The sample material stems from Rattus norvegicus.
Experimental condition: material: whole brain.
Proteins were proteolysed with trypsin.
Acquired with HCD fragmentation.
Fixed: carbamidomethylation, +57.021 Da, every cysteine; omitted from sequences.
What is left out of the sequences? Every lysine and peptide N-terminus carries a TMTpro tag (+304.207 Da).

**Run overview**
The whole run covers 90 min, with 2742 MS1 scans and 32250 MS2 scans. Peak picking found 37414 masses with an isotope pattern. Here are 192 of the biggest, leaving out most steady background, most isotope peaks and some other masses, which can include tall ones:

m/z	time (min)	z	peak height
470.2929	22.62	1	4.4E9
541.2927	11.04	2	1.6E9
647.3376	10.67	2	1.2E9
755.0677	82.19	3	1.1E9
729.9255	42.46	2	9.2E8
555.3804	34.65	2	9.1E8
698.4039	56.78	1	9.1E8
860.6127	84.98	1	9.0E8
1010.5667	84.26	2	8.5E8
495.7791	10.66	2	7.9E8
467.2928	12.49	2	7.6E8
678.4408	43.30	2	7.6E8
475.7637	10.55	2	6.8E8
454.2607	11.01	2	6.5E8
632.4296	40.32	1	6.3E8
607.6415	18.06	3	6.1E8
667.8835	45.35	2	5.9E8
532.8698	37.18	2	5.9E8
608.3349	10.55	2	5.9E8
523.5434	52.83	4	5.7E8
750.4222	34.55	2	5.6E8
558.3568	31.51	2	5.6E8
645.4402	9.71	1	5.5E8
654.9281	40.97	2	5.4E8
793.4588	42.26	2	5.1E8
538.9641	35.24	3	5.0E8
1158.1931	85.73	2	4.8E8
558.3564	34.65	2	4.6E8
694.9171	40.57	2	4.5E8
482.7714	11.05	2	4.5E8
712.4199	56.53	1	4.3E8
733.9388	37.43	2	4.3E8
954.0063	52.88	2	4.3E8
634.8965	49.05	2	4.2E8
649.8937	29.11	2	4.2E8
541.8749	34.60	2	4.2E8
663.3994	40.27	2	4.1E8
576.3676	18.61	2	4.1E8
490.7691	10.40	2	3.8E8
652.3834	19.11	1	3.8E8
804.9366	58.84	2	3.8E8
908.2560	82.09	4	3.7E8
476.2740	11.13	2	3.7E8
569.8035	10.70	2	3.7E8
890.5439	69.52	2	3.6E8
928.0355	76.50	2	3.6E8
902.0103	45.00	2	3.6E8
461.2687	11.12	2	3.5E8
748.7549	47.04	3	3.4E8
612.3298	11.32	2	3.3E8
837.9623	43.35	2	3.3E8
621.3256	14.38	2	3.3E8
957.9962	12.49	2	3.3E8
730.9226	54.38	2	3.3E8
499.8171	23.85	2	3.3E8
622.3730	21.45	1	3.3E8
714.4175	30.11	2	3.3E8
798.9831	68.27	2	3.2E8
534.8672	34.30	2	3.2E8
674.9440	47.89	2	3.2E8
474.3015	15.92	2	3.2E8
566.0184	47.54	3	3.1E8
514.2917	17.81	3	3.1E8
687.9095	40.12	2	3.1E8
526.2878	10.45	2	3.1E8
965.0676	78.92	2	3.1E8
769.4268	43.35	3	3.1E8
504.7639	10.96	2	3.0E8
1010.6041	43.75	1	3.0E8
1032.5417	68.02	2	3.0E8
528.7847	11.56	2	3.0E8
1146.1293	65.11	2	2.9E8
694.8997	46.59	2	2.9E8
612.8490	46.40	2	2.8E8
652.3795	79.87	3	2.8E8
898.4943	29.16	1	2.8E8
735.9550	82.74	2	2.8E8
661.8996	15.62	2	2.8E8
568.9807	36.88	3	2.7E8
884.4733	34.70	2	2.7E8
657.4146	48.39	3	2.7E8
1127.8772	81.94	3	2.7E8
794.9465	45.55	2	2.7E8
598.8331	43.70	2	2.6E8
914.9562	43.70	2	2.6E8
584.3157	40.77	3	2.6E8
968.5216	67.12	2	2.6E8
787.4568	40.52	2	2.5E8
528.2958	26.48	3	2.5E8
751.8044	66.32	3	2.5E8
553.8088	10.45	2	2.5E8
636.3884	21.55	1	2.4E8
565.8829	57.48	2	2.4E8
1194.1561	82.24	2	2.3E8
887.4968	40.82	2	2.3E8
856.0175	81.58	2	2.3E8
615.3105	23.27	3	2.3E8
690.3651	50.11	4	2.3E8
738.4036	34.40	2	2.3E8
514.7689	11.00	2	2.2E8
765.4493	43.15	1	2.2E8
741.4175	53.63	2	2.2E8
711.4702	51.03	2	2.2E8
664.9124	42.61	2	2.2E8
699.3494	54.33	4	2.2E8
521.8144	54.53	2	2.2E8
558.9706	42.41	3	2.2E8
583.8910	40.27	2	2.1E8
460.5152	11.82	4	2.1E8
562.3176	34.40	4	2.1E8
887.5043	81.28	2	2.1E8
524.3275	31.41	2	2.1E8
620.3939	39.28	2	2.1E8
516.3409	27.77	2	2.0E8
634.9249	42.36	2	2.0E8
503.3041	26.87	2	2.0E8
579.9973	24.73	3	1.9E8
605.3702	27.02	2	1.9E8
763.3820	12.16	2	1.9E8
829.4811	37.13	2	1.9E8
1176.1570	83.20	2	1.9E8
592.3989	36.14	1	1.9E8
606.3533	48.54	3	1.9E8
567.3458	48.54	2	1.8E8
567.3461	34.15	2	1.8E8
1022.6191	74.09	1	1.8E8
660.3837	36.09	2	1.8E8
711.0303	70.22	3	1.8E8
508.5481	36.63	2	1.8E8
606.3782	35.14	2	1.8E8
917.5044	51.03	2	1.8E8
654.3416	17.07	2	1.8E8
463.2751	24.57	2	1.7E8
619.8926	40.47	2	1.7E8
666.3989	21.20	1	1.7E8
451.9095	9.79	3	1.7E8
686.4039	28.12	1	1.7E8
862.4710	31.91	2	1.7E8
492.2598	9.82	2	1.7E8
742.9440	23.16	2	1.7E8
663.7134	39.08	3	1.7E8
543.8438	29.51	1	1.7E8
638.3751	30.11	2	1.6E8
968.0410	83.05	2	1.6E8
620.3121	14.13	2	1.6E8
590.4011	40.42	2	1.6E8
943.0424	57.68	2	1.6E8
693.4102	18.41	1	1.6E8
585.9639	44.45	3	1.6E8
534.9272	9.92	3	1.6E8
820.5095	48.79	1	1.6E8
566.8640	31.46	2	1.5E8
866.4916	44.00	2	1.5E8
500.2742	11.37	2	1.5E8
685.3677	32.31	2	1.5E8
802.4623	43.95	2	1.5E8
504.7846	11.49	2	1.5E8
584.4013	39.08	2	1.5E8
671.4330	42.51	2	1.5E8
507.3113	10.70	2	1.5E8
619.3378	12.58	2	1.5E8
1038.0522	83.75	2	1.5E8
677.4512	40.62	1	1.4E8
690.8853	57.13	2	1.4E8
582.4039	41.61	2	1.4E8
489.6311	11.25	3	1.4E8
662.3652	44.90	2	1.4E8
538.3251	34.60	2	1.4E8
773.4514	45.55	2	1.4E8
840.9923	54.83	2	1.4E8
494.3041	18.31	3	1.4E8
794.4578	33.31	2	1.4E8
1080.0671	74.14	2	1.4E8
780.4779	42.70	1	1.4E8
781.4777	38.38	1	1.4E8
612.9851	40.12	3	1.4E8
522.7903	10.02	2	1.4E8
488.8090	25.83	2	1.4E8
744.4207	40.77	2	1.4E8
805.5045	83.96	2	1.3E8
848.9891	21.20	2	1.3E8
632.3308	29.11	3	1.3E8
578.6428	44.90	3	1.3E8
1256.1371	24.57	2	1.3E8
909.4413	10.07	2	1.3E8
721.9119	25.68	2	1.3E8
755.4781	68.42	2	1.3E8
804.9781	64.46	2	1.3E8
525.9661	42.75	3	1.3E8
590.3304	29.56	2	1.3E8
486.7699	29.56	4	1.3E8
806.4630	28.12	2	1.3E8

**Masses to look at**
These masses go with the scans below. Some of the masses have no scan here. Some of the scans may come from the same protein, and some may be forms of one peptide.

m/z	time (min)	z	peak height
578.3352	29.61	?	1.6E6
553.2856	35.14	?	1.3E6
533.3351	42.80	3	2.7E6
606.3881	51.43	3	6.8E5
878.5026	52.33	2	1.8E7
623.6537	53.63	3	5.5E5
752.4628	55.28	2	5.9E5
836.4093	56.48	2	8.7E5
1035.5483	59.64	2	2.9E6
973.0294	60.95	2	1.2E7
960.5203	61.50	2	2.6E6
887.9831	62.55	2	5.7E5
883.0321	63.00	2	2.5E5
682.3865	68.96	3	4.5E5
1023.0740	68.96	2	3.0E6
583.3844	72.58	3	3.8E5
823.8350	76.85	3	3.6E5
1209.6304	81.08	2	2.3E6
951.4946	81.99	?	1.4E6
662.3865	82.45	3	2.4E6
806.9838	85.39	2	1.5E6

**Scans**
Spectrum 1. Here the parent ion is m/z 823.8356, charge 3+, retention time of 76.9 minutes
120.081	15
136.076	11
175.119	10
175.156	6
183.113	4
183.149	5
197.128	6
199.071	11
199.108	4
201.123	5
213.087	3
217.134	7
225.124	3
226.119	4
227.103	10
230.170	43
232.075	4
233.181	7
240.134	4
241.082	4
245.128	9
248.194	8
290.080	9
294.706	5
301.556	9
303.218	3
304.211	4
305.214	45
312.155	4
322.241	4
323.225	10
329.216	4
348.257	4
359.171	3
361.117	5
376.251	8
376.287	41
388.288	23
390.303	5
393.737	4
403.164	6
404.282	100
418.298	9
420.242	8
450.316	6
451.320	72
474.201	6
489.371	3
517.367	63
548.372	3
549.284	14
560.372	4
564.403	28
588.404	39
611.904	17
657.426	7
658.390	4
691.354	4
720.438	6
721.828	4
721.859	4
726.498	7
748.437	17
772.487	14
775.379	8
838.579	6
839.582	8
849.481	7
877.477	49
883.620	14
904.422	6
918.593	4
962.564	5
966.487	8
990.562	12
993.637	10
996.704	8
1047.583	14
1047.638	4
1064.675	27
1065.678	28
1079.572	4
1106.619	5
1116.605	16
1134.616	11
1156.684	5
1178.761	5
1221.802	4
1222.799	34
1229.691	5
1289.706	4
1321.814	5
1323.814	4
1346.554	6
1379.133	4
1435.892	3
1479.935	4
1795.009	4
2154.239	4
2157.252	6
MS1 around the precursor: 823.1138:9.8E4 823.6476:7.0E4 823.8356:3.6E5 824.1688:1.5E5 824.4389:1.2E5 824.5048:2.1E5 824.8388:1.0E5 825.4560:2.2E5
Ion assignments: y1 +K at 451.320, y2 +K at 883.620, y3 +L at 996.704, y5 +PE at 1222.799, y5++ at 611.904, y8 +GSL at 1479.935, b1 +V at 404.282, b2 +I at 517.367, b3 +A at 588.404, b4 +C at 748.437, b5 +E at 877.477, b6 +L at 990.562, b7 +G at 1047.583, b8 +S at 1134.616, b8-H2O at 1116.605, b9-H2O at 1229.691, a1 at 376.287, a2 at 489.371, a4 at 720.438, a5 at 849.481, a6 at 962.564, a8 at 1106.619, internal SL-H2O at 183.113, internal PE-CO at 199.108, internal SL at 201.123, internal PE at 227.103, internal AC at 232.075, internal CE at 290.080, internal ACE at 361.117, internal CEL at 403.164, internal IACE at 474.201, internal PELK at 772.487, intact tag at 305.214
Candidate: VIACELGSLPELKK
Confidence: 0.99
Other possibilities: -
From: Leucine--tRNA ligase, cytoplasmic (Lars1, Q5PPJ6)

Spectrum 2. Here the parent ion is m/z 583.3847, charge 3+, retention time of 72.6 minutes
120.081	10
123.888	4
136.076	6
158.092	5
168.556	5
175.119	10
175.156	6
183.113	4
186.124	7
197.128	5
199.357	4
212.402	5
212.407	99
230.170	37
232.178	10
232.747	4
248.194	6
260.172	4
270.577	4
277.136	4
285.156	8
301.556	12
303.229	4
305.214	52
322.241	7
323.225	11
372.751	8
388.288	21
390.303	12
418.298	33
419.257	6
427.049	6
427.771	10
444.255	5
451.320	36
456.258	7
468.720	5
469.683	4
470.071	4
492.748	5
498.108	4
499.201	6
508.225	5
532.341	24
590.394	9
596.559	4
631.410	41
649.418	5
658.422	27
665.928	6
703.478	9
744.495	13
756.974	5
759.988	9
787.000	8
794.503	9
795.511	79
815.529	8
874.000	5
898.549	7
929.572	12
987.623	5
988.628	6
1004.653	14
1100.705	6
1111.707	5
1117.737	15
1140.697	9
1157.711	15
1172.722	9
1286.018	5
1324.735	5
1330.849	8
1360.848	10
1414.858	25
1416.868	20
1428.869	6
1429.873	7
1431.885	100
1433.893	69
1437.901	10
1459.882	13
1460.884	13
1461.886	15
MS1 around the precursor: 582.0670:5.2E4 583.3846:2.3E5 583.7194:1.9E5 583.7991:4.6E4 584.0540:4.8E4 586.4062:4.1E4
Ion assignments: y1 +K at 451.320, y6 at 1004.653, y7 +L at 1117.737, y9 +NV at 1330.849, y9++ at 665.928, b1 +L at 418.298, b2 +N at 532.341, b3 +V at 631.410, b4 +L at 744.495, b5 +A at 815.529, b6 +N at 929.572, b9++ +VIR at 649.418, y2-NH3 at 590.394, y3-NH3 at 703.478, y6-NH3 at 987.623, y7-NH3 at 1100.705, a1 at 390.303, internal ANV at 285.156, intact tag at 305.214, y6-NH3 iso1 at 988.628
Candidate: LNVLANVIRK
Confidence: 0.99
Other possibilities: -
From: 2-oxoglutarate dehydrogenase complex component E1 (Ogdh, Q5XI78) (or a close relative)

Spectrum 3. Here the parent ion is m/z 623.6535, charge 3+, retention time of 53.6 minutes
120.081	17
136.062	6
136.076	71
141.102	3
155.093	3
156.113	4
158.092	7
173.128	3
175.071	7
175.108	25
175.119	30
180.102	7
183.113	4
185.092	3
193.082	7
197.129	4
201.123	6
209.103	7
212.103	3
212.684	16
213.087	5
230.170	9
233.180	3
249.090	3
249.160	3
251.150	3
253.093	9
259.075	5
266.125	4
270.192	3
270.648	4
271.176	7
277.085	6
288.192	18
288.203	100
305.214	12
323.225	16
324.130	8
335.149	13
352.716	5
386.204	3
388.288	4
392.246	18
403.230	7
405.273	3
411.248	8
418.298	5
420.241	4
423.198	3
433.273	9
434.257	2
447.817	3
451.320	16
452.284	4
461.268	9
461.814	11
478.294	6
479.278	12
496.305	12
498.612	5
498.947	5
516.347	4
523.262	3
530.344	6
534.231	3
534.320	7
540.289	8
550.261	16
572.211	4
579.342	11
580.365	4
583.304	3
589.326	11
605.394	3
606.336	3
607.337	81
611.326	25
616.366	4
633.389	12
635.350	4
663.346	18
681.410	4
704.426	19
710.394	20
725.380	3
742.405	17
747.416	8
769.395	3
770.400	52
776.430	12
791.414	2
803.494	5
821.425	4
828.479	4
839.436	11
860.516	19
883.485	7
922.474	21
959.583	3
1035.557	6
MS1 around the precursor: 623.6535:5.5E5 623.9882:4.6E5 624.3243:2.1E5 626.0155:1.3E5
Ion assignments: y1 +R at 175.119, y2 +L at 288.203, y3 +D at 403.230, y4 +H at 540.289, y4++ at 270.648, y5 +A at 611.326, y6 +V at 710.394, y7 +E at 839.436, b1 +S at 392.246, b2 +S at 479.278, b3 +Q at 607.337, b4 +Y at 770.400, b5 +L at 883.485, y1-NH3 at 158.092, y2-H2O at 270.192, y2-NH3 at 271.176, y3-NH3 at 386.204, y4-NH3 at 523.262, y7-H2O at 821.425, y8-CH4SO at 922.474, y9-CH4SO at 1035.557, b2-H2O at 461.268, b3-H2O at 589.326, a3 at 579.342, a4 at 742.405, internal AH at 209.103, internal M(ox)E-CO at 249.090, internal HD at 253.093, internal M(ox)E-H2O at 259.075, internal M(ox)E at 277.085, internal AHD at 324.130, internal VAHD at 423.198, imm(Y) at 136.076, intact tag at 305.214
Candidate: SSQYLM(ox)EVAHDLR
Confidence: 0.99
Other possibilities: -
From: Leucine--tRNA ligase, cytoplasmic (Lars1, Q5PPJ6)

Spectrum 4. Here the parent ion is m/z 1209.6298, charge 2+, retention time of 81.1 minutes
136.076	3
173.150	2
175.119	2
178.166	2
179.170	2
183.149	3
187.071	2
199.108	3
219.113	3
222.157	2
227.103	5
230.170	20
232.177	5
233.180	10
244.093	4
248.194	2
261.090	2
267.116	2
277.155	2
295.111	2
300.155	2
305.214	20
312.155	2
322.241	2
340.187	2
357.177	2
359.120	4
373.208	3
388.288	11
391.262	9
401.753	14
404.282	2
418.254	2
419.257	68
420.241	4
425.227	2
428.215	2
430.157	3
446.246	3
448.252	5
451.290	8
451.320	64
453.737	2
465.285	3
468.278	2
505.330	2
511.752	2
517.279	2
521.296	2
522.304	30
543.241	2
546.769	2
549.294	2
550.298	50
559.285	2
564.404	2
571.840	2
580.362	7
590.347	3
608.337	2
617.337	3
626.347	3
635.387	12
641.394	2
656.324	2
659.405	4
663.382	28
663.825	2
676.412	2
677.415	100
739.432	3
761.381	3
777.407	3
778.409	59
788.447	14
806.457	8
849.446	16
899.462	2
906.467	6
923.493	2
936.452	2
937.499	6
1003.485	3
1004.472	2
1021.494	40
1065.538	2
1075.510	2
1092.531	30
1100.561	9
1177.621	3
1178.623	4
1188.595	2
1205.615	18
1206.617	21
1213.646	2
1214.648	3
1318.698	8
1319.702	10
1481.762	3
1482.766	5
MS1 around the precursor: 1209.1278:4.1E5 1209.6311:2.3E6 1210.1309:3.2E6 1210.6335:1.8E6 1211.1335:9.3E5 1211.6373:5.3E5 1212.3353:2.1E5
Ion assignments: y1 +K at 451.320, y2 +E at 580.362, y3 +P at 677.415, y4 +E at 806.457, y5 +M at 937.499, y6 +Y at 1100.561, y7 +I at 1213.646, b1 +N at 419.257, b2 +M at 550.298, b3 +I at 663.382, b4 +D at 778.409, b5 +A at 849.446, b6 +G at 906.467, b7 +D at 1021.494, b8 +A at 1092.531, b9 +L at 1205.615, b10 +I at 1318.698, b11 +Y at 1481.762, y3-H2O at 659.405, y4-H2O at 788.447, b4-NH3 at 761.381, b7-H2O at 1003.485, b7-NH3 at 1004.472, b8-NH3 at 1075.510, b9-NH3 at 1188.595, a1 at 391.262, a2 at 522.304, a3 at 635.387, a9 at 1177.621, internal DA at 187.071, internal EP-CO at 199.108, internal EP at 227.103, internal DAG at 244.093, internal ME at 261.090, internal YM-CO at 267.116, internal IY at 277.155, internal YM at 295.111, internal IDA at 300.155, internal IDAG at 357.177, internal DAGD at 359.120, imm(Y) at 136.076, intact tag at 305.214, a9 iso1 at 1178.623, b9 iso1 at 1206.617, y7 iso1 at 1214.648, b10 iso1 at 1319.702, b11 iso1 at 1482.766
Candidate: NMIDAGDALIYMEPEK
Confidence: 0.99
Other possibilities: -
From: Leucine--tRNA ligase, cytoplasmic (Lars1, Q5PPJ6)

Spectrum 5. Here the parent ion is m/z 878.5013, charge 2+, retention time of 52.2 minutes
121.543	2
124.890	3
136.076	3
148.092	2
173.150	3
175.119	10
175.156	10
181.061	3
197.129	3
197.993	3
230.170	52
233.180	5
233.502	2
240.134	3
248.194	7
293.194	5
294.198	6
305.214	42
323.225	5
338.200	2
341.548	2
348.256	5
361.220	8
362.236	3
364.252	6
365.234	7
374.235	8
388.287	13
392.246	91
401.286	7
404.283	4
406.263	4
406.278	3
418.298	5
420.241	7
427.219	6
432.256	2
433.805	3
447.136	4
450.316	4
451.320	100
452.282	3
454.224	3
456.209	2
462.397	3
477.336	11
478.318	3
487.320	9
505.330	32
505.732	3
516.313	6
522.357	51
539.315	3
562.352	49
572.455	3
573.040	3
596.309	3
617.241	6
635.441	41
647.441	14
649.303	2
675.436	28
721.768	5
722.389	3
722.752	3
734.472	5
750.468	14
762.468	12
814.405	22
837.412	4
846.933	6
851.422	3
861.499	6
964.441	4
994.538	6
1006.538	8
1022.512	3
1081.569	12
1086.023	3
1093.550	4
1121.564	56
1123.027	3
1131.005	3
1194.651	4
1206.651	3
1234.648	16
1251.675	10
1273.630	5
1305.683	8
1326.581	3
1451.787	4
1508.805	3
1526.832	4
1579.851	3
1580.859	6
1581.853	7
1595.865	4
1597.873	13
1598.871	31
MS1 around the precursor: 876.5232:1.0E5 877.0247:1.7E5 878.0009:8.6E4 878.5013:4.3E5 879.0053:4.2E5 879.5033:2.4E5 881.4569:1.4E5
Ion assignments: y1 +K at 451.320, y2 +A at 522.357, y3 +I at 635.441, y4 +D at 750.468, y6 +DE at 994.538, y7 +S at 1081.569, y8 +L at 1194.651, y9 +G at 1251.675, b1 +S at 392.246, b2 +L at 505.330, b3 +G at 562.352, b4 +L at 675.436, b5 +S at 762.468, b7 +DE at 1006.538, b8 +D at 1121.564, b9 +I at 1234.648, b10 +A at 1305.683, y5-H2O at 861.499, b2-H2O at 487.320, a1 at 364.252, a2 at 477.336, a4 at 647.441, a5 at 734.472, a9 at 1206.651, internal SDED at 447.136, intact tag at 305.214
Candidate: SLGLSDEDIAK
Confidence: 0.99
Other possibilities: -
From: Leucine--tRNA ligase, cytoplasmic (Lars1, Q5PPJ6)

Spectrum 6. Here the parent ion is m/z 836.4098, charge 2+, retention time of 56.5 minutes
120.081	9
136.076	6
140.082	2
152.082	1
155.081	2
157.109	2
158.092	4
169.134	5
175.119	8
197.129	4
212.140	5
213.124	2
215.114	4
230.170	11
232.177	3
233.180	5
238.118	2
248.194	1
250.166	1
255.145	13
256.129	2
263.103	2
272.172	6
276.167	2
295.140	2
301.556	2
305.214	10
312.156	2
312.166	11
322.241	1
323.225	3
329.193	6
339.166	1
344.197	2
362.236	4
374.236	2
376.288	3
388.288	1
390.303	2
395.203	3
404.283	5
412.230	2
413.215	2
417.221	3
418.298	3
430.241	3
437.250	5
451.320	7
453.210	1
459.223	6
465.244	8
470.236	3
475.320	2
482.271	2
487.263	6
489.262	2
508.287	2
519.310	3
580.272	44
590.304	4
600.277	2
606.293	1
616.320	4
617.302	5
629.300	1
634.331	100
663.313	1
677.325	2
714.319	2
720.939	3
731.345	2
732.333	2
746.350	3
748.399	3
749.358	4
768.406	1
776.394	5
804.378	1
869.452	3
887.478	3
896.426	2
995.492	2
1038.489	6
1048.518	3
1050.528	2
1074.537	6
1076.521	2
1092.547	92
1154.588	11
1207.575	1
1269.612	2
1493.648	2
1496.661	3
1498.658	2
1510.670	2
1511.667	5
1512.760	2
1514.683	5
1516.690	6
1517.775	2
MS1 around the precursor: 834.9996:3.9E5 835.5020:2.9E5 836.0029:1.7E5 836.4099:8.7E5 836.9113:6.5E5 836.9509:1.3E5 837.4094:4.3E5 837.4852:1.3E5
Ion assignments: y1 +R at 175.119, y2 +P at 272.172, y3 +G at 329.193, y4 +T at 430.241, y5 +G at 487.263, y6 +F at 634.331, y7 +D at 749.358, y8 +F at 896.426, y9 +V at 995.492, y10 +P at 1092.547, y11 +D at 1207.575, b1 +C at 465.244, b2 +D at 580.272, b3 +P at 677.325, b4 +V at 776.394, b6 +FD at 1038.489, y1-H2O at 157.109, y1-NH3 at 158.092, y2-NH3 at 255.145, y3-NH3 at 312.166, y4-H2O at 412.230, y4-NH3 at 413.215, y5-NH3 at 470.236, y6-H2O at 616.320, y6-NH3 at 617.302, y7-H2O at 731.345, y7-NH3 at 732.333, y10-H2O at 1074.537, a1 at 437.250, a4 at 748.399, internal GP at 155.081, internal PV-CO at 169.134, internal PV at 197.129, internal TGP-H2O at 238.118, internal TGP at 256.129, internal FD at 263.103, internal DPV at 312.156, internal PVF at 344.197, internal DPVF at 459.223, internal PVFDF at 606.293, internal PVFDFG at 663.313, imm(F) at 120.081, intact tag at 305.214
Candidate: CDPVFDFGTGPR
Confidence: 0.99
Other possibilities: -
From: Eukaryotic translation initiation factor 2A (Eif2a, A0A8I6GH40)

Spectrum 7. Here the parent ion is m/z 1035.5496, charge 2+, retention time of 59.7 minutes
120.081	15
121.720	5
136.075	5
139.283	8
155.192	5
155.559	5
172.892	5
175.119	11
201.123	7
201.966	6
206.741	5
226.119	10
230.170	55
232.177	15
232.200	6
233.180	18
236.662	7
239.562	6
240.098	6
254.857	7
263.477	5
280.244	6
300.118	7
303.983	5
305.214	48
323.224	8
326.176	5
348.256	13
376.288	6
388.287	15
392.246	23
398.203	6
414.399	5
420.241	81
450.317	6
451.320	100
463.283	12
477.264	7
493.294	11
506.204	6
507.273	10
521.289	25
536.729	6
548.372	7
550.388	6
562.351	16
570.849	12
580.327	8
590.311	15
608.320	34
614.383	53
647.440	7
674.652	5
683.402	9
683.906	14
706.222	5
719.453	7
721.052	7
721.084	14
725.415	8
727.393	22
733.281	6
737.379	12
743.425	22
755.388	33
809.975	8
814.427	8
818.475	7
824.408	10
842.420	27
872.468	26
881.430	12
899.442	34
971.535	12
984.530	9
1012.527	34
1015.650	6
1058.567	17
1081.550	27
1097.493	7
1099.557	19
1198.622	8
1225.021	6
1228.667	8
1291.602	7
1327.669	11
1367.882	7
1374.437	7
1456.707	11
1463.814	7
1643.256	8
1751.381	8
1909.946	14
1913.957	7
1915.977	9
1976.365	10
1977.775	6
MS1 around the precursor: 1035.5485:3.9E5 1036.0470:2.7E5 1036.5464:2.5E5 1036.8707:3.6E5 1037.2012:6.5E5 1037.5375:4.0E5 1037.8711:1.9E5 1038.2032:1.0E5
Ion assignments: y1 +K at 451.320, y2 +Y at 614.383, y3 +E at 743.425, y4 +E at 872.468, y5 +V at 971.535, y6 +S at 1058.567, y8 +GL at 1228.667, b1 +D at 420.241, b2 +T at 521.289, b3 +S at 608.320, b4 +F at 755.388, b5 +S at 842.420, b6 +G at 899.442, b7 +L at 1012.527, b8 +S at 1099.557, b9 +V at 1198.622, b10 +E at 1327.669, b11 +E at 1456.707, y3-H2O at 725.415, b3-H2O at 590.311, b4-H2O at 737.379, b5-H2O at 824.408, b6-H2O at 881.430, b8-H2O at 1081.550, a1 at 392.246, a2 at 493.294, a3 at 580.327, a4 at 727.393, a5 at 814.427, a7 at 984.530, internal LS at 201.123, imm(F) at 120.081, imm(Y) at 136.075, intact tag at 305.214
Candidate: DTSFSGLSVEEYK
Confidence: 0.99
Other possibilities: -
From: Ubiquinol-cytochrome-c reductase complex assembly factor 2 (Uqcc2, B5DFN3)

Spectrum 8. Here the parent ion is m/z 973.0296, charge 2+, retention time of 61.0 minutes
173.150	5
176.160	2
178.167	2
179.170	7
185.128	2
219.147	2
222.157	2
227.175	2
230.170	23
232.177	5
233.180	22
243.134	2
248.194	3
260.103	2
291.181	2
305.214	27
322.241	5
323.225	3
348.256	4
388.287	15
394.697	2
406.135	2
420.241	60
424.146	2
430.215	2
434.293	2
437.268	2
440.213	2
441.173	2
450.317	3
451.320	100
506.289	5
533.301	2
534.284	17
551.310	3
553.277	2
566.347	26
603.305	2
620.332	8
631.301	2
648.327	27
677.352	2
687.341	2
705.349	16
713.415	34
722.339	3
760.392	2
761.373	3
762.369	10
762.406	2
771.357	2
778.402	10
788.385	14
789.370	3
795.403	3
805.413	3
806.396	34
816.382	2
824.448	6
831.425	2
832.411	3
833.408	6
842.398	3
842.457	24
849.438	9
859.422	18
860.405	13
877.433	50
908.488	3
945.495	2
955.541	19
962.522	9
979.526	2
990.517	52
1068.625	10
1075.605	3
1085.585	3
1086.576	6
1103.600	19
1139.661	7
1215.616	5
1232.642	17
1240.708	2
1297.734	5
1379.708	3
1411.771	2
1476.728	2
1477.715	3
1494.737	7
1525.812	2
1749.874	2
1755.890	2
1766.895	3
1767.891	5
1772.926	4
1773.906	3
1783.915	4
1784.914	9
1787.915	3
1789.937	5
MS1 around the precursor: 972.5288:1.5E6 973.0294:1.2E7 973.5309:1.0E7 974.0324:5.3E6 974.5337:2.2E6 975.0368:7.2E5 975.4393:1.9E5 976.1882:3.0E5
Ion assignments: y1 +K at 451.320, y2 +D at 566.347, y3 +F at 713.415, y4 +E at 842.457, y5 +L at 955.541, y6 +L at 1068.625, y7 +A at 1139.661, y8 +T at 1240.708, y9 +G at 1297.734, y10 +N at 1411.771, y11 +N at 1525.812, b1 +D at 420.241, b2 +N at 534.284, b3 +N at 648.327, b4 +G at 705.349, b5 +T at 806.396, b6 +A at 877.433, b7 +L at 990.517, b8 +L at 1103.600, b9 +E at 1232.642, b10 +F at 1379.708, b11 +D at 1494.737, y1-NH3 at 434.293, y4-H2O at 824.448, b3-NH3 at 631.301, b4-H2O at 687.341, b5-H2O at 788.385, b5-NH3 at 789.370, b6-H2O at 859.422, b6-NH3 at 860.405, b8-H2O at 1085.585, b8-NH3 at 1086.576, b9-NH3 at 1215.616, b11-H2O at 1476.728, b11-NH3 at 1477.715, a2 at 506.289, a3 at 620.332, a4 at 677.352, a5 at 778.402, a6 at 849.438, a7 at 962.522, a8 at 1075.605, internal AL at 185.128, internal LL at 227.175, internal LE at 243.134, intact tag at 305.214
Candidate: DNNGTALLEFDK
Confidence: 0.99
Other possibilities: -
From: Inositol polyphosphate-5-phosphatase A (Inpp5a, D3ZZX1)

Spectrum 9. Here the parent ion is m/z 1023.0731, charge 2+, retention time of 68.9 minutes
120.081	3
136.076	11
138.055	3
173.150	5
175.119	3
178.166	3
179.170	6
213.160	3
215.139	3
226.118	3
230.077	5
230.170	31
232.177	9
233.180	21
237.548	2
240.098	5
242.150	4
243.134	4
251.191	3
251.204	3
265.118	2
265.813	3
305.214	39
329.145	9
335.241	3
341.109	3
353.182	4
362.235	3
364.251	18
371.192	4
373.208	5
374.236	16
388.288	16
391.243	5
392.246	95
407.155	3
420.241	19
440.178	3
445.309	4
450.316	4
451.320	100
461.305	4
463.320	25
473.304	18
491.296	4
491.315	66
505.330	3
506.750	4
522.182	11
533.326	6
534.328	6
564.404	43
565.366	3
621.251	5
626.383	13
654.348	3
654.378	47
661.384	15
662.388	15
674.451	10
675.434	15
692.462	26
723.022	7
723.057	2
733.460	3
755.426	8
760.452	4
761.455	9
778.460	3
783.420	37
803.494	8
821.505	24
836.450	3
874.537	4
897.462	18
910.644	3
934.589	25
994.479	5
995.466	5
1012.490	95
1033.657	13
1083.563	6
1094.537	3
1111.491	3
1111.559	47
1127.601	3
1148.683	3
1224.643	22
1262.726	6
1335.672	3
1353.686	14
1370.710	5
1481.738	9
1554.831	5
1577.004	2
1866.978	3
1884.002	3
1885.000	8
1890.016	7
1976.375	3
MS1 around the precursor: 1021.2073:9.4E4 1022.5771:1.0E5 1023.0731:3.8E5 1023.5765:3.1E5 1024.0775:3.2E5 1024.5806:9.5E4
Ion assignments: y1 +K at 451.320, y2 +L at 564.404, y3 +Q at 692.462, y4 +E at 821.505, y5 +L at 934.589, y6 +V at 1033.657, y7 +D at 1148.683, y8 +N at 1262.726, y10 +YE at 1554.831, b1 +S at 392.246, b2 +V at 491.315, b3 +Y at 654.378, b4 +E at 783.420, b5 +N at 897.462, b6 +D at 1012.490, b7 +V at 1111.559, b8 +L at 1224.643, b9 +E at 1353.686, b10 +Q at 1481.738, y3-H2O at 674.451, y3-NH3 at 675.434, y4-H2O at 803.494, b2-H2O at 473.304, b6-H2O at 994.479, b6-NH3 at 995.466, b7-NH3 at 1094.537, b9-H2O at 1335.672, a1 at 364.251, a2 at 463.320, a3 at 626.383, a4 at 755.426, a7 at 1083.563, internal VL at 213.160, internal LE-CO at 215.139, internal ND at 230.077, internal QL at 242.150, internal LE at 243.134, internal NDV at 329.145, internal LEQ-H2O at 353.182, internal LEQ at 371.192, internal YEN at 407.155, internal YEND at 522.182, imm(Y) at 136.076, intact tag at 305.214
Candidate: SVYENDVLEQLK
Confidence: 0.99
Other possibilities: -
From: Regulation of nuclear pre-mRNA domain-containing protein 1A (RGD1307374_predicted, A6J2K6)

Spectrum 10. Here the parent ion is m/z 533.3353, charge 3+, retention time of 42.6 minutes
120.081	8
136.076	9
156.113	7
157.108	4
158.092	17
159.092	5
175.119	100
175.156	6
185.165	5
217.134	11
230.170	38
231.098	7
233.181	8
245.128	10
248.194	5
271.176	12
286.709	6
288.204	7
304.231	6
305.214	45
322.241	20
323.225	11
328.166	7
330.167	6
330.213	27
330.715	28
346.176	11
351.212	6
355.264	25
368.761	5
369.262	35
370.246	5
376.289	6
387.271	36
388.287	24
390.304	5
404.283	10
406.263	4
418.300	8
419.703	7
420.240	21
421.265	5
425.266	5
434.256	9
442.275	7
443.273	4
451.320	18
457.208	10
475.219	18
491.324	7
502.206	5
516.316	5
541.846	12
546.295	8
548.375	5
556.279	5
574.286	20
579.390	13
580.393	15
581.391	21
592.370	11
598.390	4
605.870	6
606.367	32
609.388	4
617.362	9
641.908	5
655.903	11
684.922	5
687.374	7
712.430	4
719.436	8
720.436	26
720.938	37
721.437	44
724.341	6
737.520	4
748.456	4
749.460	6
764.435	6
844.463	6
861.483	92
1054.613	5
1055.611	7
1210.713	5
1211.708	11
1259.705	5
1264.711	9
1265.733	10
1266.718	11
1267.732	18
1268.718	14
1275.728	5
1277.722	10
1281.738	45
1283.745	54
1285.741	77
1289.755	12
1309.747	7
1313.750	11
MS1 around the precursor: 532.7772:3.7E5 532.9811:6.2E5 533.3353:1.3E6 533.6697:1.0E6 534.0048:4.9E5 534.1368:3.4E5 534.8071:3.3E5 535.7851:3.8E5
Ion assignments: y1 +R at 175.119, y2 +I at 288.204, y3 +V at 387.271, y4 +E at 516.316, y5 +T at 617.362, y6 +F at 764.435, y7 +P at 861.483, b1 +K at 737.520, b1++ at 369.262, b3++ +PF at 491.324, b4++ +T at 541.846, b5++ +E at 606.367, b6++ +V at 655.903, y1-H2O at 157.108, y1-NH3 at 158.092, y2-NH3 at 271.176, y3-NH3 at 370.246, y7-NH3 at 844.463, internal PFT-H2O at 328.166, internal TEV at 330.167, internal PFT at 346.176, internal PFTE at 475.219, internal PFTEV at 574.286, internal PFTEVI at 687.374, imm(F) at 120.081, intact tag at 305.214
Candidate: KPFTEVIR
Confidence: 0.99
Other possibilities: -
From: Alanine aminotransferase 1 (Gpt, P25409)

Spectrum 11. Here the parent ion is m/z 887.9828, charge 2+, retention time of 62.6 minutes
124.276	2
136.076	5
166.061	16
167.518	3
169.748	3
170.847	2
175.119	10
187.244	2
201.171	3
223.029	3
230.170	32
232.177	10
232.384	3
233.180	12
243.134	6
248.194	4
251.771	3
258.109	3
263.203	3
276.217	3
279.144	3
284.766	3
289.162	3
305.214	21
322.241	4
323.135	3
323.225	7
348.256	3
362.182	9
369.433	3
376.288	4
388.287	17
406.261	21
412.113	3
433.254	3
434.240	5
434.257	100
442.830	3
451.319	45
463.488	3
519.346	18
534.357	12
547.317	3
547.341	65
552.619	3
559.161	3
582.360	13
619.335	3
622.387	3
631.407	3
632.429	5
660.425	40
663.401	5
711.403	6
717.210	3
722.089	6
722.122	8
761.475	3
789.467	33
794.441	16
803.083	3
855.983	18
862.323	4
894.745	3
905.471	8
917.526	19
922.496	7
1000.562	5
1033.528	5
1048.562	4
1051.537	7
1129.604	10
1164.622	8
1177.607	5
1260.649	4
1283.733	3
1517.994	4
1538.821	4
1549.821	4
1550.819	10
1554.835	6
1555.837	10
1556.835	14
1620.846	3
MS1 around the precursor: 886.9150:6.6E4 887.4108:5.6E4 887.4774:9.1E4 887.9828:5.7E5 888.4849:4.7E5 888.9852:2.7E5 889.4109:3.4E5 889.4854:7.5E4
Ion assignments: y1 +K at 451.319, y2 +M at 582.360, y3 +E at 711.403, b1 +E at 434.257, b2 +I at 547.341, b3 +I at 660.425, b4 +E at 789.467, b5 +Q at 917.526, y4-CH4SO at 794.441, y5-CH4SO at 922.496, y6-CH4SO at 1051.537, y7-CH4SO at 1164.622, b6-CH4SO at 1000.562, b7-CH4SO at 1129.604, b8-CH4SO at 1260.649, a1 at 406.261, a2 at 519.346, a3 at 632.429, a4 at 761.475, p-CH4SO++ at 855.983, internal IE at 243.134, internal EQ at 258.109, intact tag at 305.214
Candidate: EIIEQM(ox)EMK
Confidence: 0.98
Other possibilities: -
From: Exocyst complex component 5 (Exoc5, P97878)

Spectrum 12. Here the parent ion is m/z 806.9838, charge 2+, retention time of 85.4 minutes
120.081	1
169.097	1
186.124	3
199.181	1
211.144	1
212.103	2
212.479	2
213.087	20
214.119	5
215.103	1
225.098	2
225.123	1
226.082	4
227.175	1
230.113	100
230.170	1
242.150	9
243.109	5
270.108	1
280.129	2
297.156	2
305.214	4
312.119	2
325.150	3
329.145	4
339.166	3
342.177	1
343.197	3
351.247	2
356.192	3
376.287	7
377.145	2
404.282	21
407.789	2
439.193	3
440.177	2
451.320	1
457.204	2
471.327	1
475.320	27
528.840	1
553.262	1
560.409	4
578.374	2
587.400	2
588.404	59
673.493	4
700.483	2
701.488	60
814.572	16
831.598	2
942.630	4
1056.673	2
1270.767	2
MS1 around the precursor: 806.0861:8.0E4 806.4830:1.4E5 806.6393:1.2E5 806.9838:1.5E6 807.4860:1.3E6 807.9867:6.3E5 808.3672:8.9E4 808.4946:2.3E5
Ion assignments: y2 +PN at 230.113, y3 +L at 343.197, b1 +V at 404.282, b2 +A at 475.320, b3 +L at 588.404, b4 +I at 701.488, b5 +L at 814.572, b6 +Q at 942.630, b7 +N at 1056.673, b9 +VD at 1270.767, y2-H2O at 212.103, y2-NH3 at 213.087, a1 at 376.287, a3 at 560.409, a4 at 673.493, internal NV-CO at 186.124, internal LI-CO at 199.181, internal LP at 211.144, internal NV at 214.119, internal VD at 215.103, internal LI at 227.175, internal LQ at 242.150, internal QN at 243.109, internal NVD at 329.145, internal QNV at 342.177, internal LQN at 356.192, internal QNVD at 457.204, intact tag at 305.214
Candidate: VALILQNVDLPN
Confidence: 0.99
Other possibilities: -
From: 1,4-alpha-glucan branching enzyme (Gbe1, A0A0G2JTB2)

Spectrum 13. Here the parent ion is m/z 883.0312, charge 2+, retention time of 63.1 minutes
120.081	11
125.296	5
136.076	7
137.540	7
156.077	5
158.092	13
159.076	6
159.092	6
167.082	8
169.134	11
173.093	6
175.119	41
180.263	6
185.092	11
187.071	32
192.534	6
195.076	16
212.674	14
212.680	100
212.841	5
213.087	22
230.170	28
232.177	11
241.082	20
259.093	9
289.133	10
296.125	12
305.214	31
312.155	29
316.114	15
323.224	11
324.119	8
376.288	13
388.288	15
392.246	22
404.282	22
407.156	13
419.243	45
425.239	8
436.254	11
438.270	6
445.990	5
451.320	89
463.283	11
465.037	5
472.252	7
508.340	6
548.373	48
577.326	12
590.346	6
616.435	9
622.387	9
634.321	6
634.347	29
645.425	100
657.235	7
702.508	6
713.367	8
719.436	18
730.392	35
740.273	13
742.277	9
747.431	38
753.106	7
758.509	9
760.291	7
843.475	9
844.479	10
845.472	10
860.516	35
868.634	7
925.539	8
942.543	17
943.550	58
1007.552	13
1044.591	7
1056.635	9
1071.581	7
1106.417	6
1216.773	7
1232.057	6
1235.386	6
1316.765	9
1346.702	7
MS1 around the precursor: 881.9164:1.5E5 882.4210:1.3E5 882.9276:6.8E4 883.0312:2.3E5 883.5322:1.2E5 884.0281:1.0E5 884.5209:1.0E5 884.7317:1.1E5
Ion assignments: y1 +K at 451.320, y2 +P at 548.373, y3 +P at 645.425, y4 +L at 758.509, b1 +S at 392.246, b2 +A at 463.283, b3 +N at 577.326, b4 +G at 634.347, b5 +L at 747.431, b6 +L at 860.516, b7 +M(ox) at 1007.552, b7-CH4SO at 943.550, b8-CH4SO at 1056.635, a5 at 719.436, intact tag at 305.214
Candidate: SANGLLM(ox)LPPK
Confidence: 0.99
Other possibilities: -
From: Gephyrin (Gphn, Q03555)

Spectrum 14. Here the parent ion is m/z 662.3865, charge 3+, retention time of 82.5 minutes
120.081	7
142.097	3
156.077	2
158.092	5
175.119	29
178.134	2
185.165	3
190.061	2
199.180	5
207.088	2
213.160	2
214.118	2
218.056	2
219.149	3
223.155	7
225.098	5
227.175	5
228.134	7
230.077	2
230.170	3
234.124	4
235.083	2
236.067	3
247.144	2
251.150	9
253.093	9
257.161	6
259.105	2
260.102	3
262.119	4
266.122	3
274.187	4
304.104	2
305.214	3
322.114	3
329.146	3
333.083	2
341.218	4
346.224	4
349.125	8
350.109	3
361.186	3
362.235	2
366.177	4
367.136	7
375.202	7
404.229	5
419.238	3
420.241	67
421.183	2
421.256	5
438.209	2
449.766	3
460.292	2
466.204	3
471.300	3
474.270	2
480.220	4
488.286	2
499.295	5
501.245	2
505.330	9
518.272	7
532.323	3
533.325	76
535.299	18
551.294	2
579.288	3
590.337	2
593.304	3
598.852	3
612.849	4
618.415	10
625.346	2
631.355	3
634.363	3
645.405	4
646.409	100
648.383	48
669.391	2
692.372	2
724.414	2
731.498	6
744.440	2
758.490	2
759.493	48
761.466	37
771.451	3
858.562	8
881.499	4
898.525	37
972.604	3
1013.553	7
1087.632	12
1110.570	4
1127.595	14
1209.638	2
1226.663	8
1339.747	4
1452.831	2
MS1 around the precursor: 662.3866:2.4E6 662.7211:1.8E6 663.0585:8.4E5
Ion assignments: y1 +R at 175.119, y2 +V at 274.187, y3 +F at 421.256, y4 +N at 535.299, y5 +L at 648.383, y6 +L at 761.466, y7 +H at 898.525, y7++ at 449.766, y8 +D at 1013.553, y9 +N at 1127.595, y10 +V at 1226.663, y11 +L at 1339.747, y12 +L at 1452.831, b1 +D at 420.241, b2 +I at 533.325, b3 +L at 646.409, b4 +L at 759.493, b5 +V at 858.562, b6 +N at 972.604, b7 +D at 1087.632, b8++ +H at 612.849, b9++ +L at 669.391, y1-NH3 at 158.092, y2-NH3 at 257.161, y3-NH3 at 404.229, y4-NH3 at 518.272, y5-NH3 at 631.355, y6-NH3 at 744.440, y7-NH3 at 881.499, y9-NH3 at 1110.570, y10-NH3 at 1209.638, a2 at 505.330, a3 at 618.415, a4 at 731.498, internal LV-CO at 185.165, internal IL-CO at 199.180, internal LV at 213.160, internal VN at 214.118, internal FV-CO at 219.149, internal HL-CO at 223.155, internal DH-CO at 225.098, internal IL at 227.175, internal LN at 228.134, internal ND at 230.077, internal NF-CO at 234.124, internal FV at 247.144, internal HL at 251.150, internal DH at 253.093, internal NF at 262.119, internal VND at 329.146, internal LLN at 341.218, internal NFV at 361.186, internal DHL at 366.177, internal NDH at 367.136, internal LNF at 375.202, internal VNDH at 466.204, internal LNFV at 474.270, internal NDHL at 480.220, internal LLNF at 488.286, imm(F) at 120.081, intact tag at 305.214
Candidate: DILLVNDHLLNFVR
Confidence: 0.99
Other possibilities: -
From: Sister chromatid cohesion protein PDS5 homolog B (Pds5b, Q6TRW4)

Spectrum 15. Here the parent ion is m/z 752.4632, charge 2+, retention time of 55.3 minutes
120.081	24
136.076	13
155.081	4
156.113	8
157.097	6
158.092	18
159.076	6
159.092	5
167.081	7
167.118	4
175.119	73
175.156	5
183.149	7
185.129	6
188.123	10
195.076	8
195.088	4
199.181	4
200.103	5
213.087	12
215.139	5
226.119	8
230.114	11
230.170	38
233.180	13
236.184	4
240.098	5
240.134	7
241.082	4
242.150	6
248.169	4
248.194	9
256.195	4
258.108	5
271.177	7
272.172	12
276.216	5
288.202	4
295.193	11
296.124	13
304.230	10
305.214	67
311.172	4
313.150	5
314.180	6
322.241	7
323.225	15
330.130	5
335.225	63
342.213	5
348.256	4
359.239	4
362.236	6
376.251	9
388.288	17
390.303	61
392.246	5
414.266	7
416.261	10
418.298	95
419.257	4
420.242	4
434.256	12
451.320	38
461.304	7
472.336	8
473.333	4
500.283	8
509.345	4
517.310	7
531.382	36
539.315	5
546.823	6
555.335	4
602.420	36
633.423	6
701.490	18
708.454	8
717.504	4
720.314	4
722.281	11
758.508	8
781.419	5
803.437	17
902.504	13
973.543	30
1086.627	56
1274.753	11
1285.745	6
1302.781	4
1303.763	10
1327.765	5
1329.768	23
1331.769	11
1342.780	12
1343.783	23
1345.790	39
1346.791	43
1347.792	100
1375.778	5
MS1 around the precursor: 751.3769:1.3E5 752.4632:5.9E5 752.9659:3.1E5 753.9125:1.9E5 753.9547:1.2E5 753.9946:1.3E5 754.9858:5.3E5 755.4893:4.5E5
Ion assignments: y1 +R at 175.119, y2 +L at 288.202, y3 +A at 359.239, y4 +G at 416.261, y5 +T at 517.310, y8 +GTQ at 803.437, y9 +V at 902.504, y10 +A at 973.543, y11 +L at 1086.627, b1 +I at 418.298, b2 +L at 531.382, b3 +A at 602.420, b4 +V at 701.490, b5 +G at 758.508, y1-NH3 at 158.092, y2-NH3 at 271.177, y3-NH3 at 342.213, y5-NH3 at 500.283, y6-H2O++ at 314.180, a1 at 390.303, internal TGA at 230.114, internal GAL at 242.150, intact tag at 305.214
Candidate: ILAVGTQTGALR
Confidence: 0.99
Other possibilities: -
From: Syntaxin-binding protein 5 (Stxbp5, Q9WU70)

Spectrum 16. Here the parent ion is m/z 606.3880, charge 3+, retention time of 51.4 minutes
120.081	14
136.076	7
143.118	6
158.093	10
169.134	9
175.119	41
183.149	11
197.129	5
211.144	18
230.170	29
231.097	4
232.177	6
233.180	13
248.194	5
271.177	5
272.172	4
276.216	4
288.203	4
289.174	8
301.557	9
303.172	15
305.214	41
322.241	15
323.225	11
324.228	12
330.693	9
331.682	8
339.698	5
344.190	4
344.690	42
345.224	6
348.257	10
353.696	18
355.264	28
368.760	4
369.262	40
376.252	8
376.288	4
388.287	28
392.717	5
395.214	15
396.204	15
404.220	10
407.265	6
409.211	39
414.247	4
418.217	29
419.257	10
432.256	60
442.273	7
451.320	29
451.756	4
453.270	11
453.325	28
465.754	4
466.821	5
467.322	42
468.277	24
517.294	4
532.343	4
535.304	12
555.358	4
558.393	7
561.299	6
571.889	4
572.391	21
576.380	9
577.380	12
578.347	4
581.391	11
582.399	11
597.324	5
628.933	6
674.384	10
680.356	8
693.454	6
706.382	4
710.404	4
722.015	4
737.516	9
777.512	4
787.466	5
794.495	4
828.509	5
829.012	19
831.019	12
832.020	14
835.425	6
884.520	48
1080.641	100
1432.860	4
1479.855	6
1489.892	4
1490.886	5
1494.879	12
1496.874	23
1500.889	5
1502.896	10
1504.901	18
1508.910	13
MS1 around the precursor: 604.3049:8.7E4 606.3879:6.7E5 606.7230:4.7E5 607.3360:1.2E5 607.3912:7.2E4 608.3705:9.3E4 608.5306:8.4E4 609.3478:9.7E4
Ion assignments: y1 +R at 175.119, y2 +I at 288.203, y3 +G at 345.224, y4 +S at 432.256, y5 +E at 561.299, y6 +I at 674.384, y7 +L at 787.466, y8 +P at 884.520, y10 +PV at 1080.641, b1 +K at 737.516, b1++ at 369.262, b3++ +PV at 467.322, b5++ +PL at 572.391, b6++ +I at 628.933, b7++ +E at 693.454, y1-NH3 at 158.093, y2-NH3 at 271.177, y4-H2O at 414.247, internal PLI at 324.228, internal PVPL at 407.265, internal PLIE at 453.270, internal PLIESG at 597.324, intact tag at 305.214
Candidate: KPVPLIESGIR
Confidence: 0.99
Other possibilities: -
From: THUMP domain containing 3 (Thumpd3, A0A8I6A2Z6)

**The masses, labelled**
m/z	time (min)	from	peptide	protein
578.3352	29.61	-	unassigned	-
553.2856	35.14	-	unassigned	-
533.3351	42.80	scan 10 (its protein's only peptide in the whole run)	KPFTEVIR	Gpt (rests on one peptide)
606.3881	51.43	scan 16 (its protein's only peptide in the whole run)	KPVPLIESGIR	Thumpd3 (rests on one peptide)
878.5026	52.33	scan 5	SLGLSDEDIAK	Lars1
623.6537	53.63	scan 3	SSQYLM(ox)EVAHDLR	Lars1
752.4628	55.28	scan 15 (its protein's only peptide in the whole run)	ILAVGTQTGALR	Stxbp5 (rests on one peptide)
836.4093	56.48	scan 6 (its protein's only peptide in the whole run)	CDPVFDFGTGPR	Eif2a (rests on one peptide)
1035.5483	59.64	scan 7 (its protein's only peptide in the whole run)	DTSFSGLSVEEYK	Uqcc2 (rests on one peptide)
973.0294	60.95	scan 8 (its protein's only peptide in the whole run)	DNNGTALLEFDK	Inpp5a (rests on one peptide)
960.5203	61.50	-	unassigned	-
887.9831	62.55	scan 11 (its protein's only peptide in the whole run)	EIIEQM(ox)EMK	Exoc5 (rests on one peptide)
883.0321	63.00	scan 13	SANGLLM(ox)LPPK	Gphn
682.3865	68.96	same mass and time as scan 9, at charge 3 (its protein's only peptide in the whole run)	SVYENDVLEQLK	Regulation of nuclear pre-mRNA domain-containing protein 1A (A6J2K6) (rests on one peptide)
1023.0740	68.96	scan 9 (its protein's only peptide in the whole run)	SVYENDVLEQLK	Regulation of nuclear pre-mRNA domain-containing protein 1A (A6J2K6) (rests on one peptide)
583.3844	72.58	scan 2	LNVLANVIRK	Ogdh (or a close relative)
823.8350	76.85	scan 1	VIACELGSLPELKK	Lars1
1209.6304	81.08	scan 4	NMIDAGDALIYMEPEK	Lars1
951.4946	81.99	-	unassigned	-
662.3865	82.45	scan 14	DILLVNDHLLNFVR	Pds5b
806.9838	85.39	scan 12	VALILQNVDLPN	Gbe1

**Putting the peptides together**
- Scans 1, 3, 4 and 5: 4 peptides of Leucine--tRNA ligase, cytoplasmic (Lars1, Q5PPJ6). These scans cover residues 165-175, 499-514, 900-912 and 973-986 of its 1178 residues.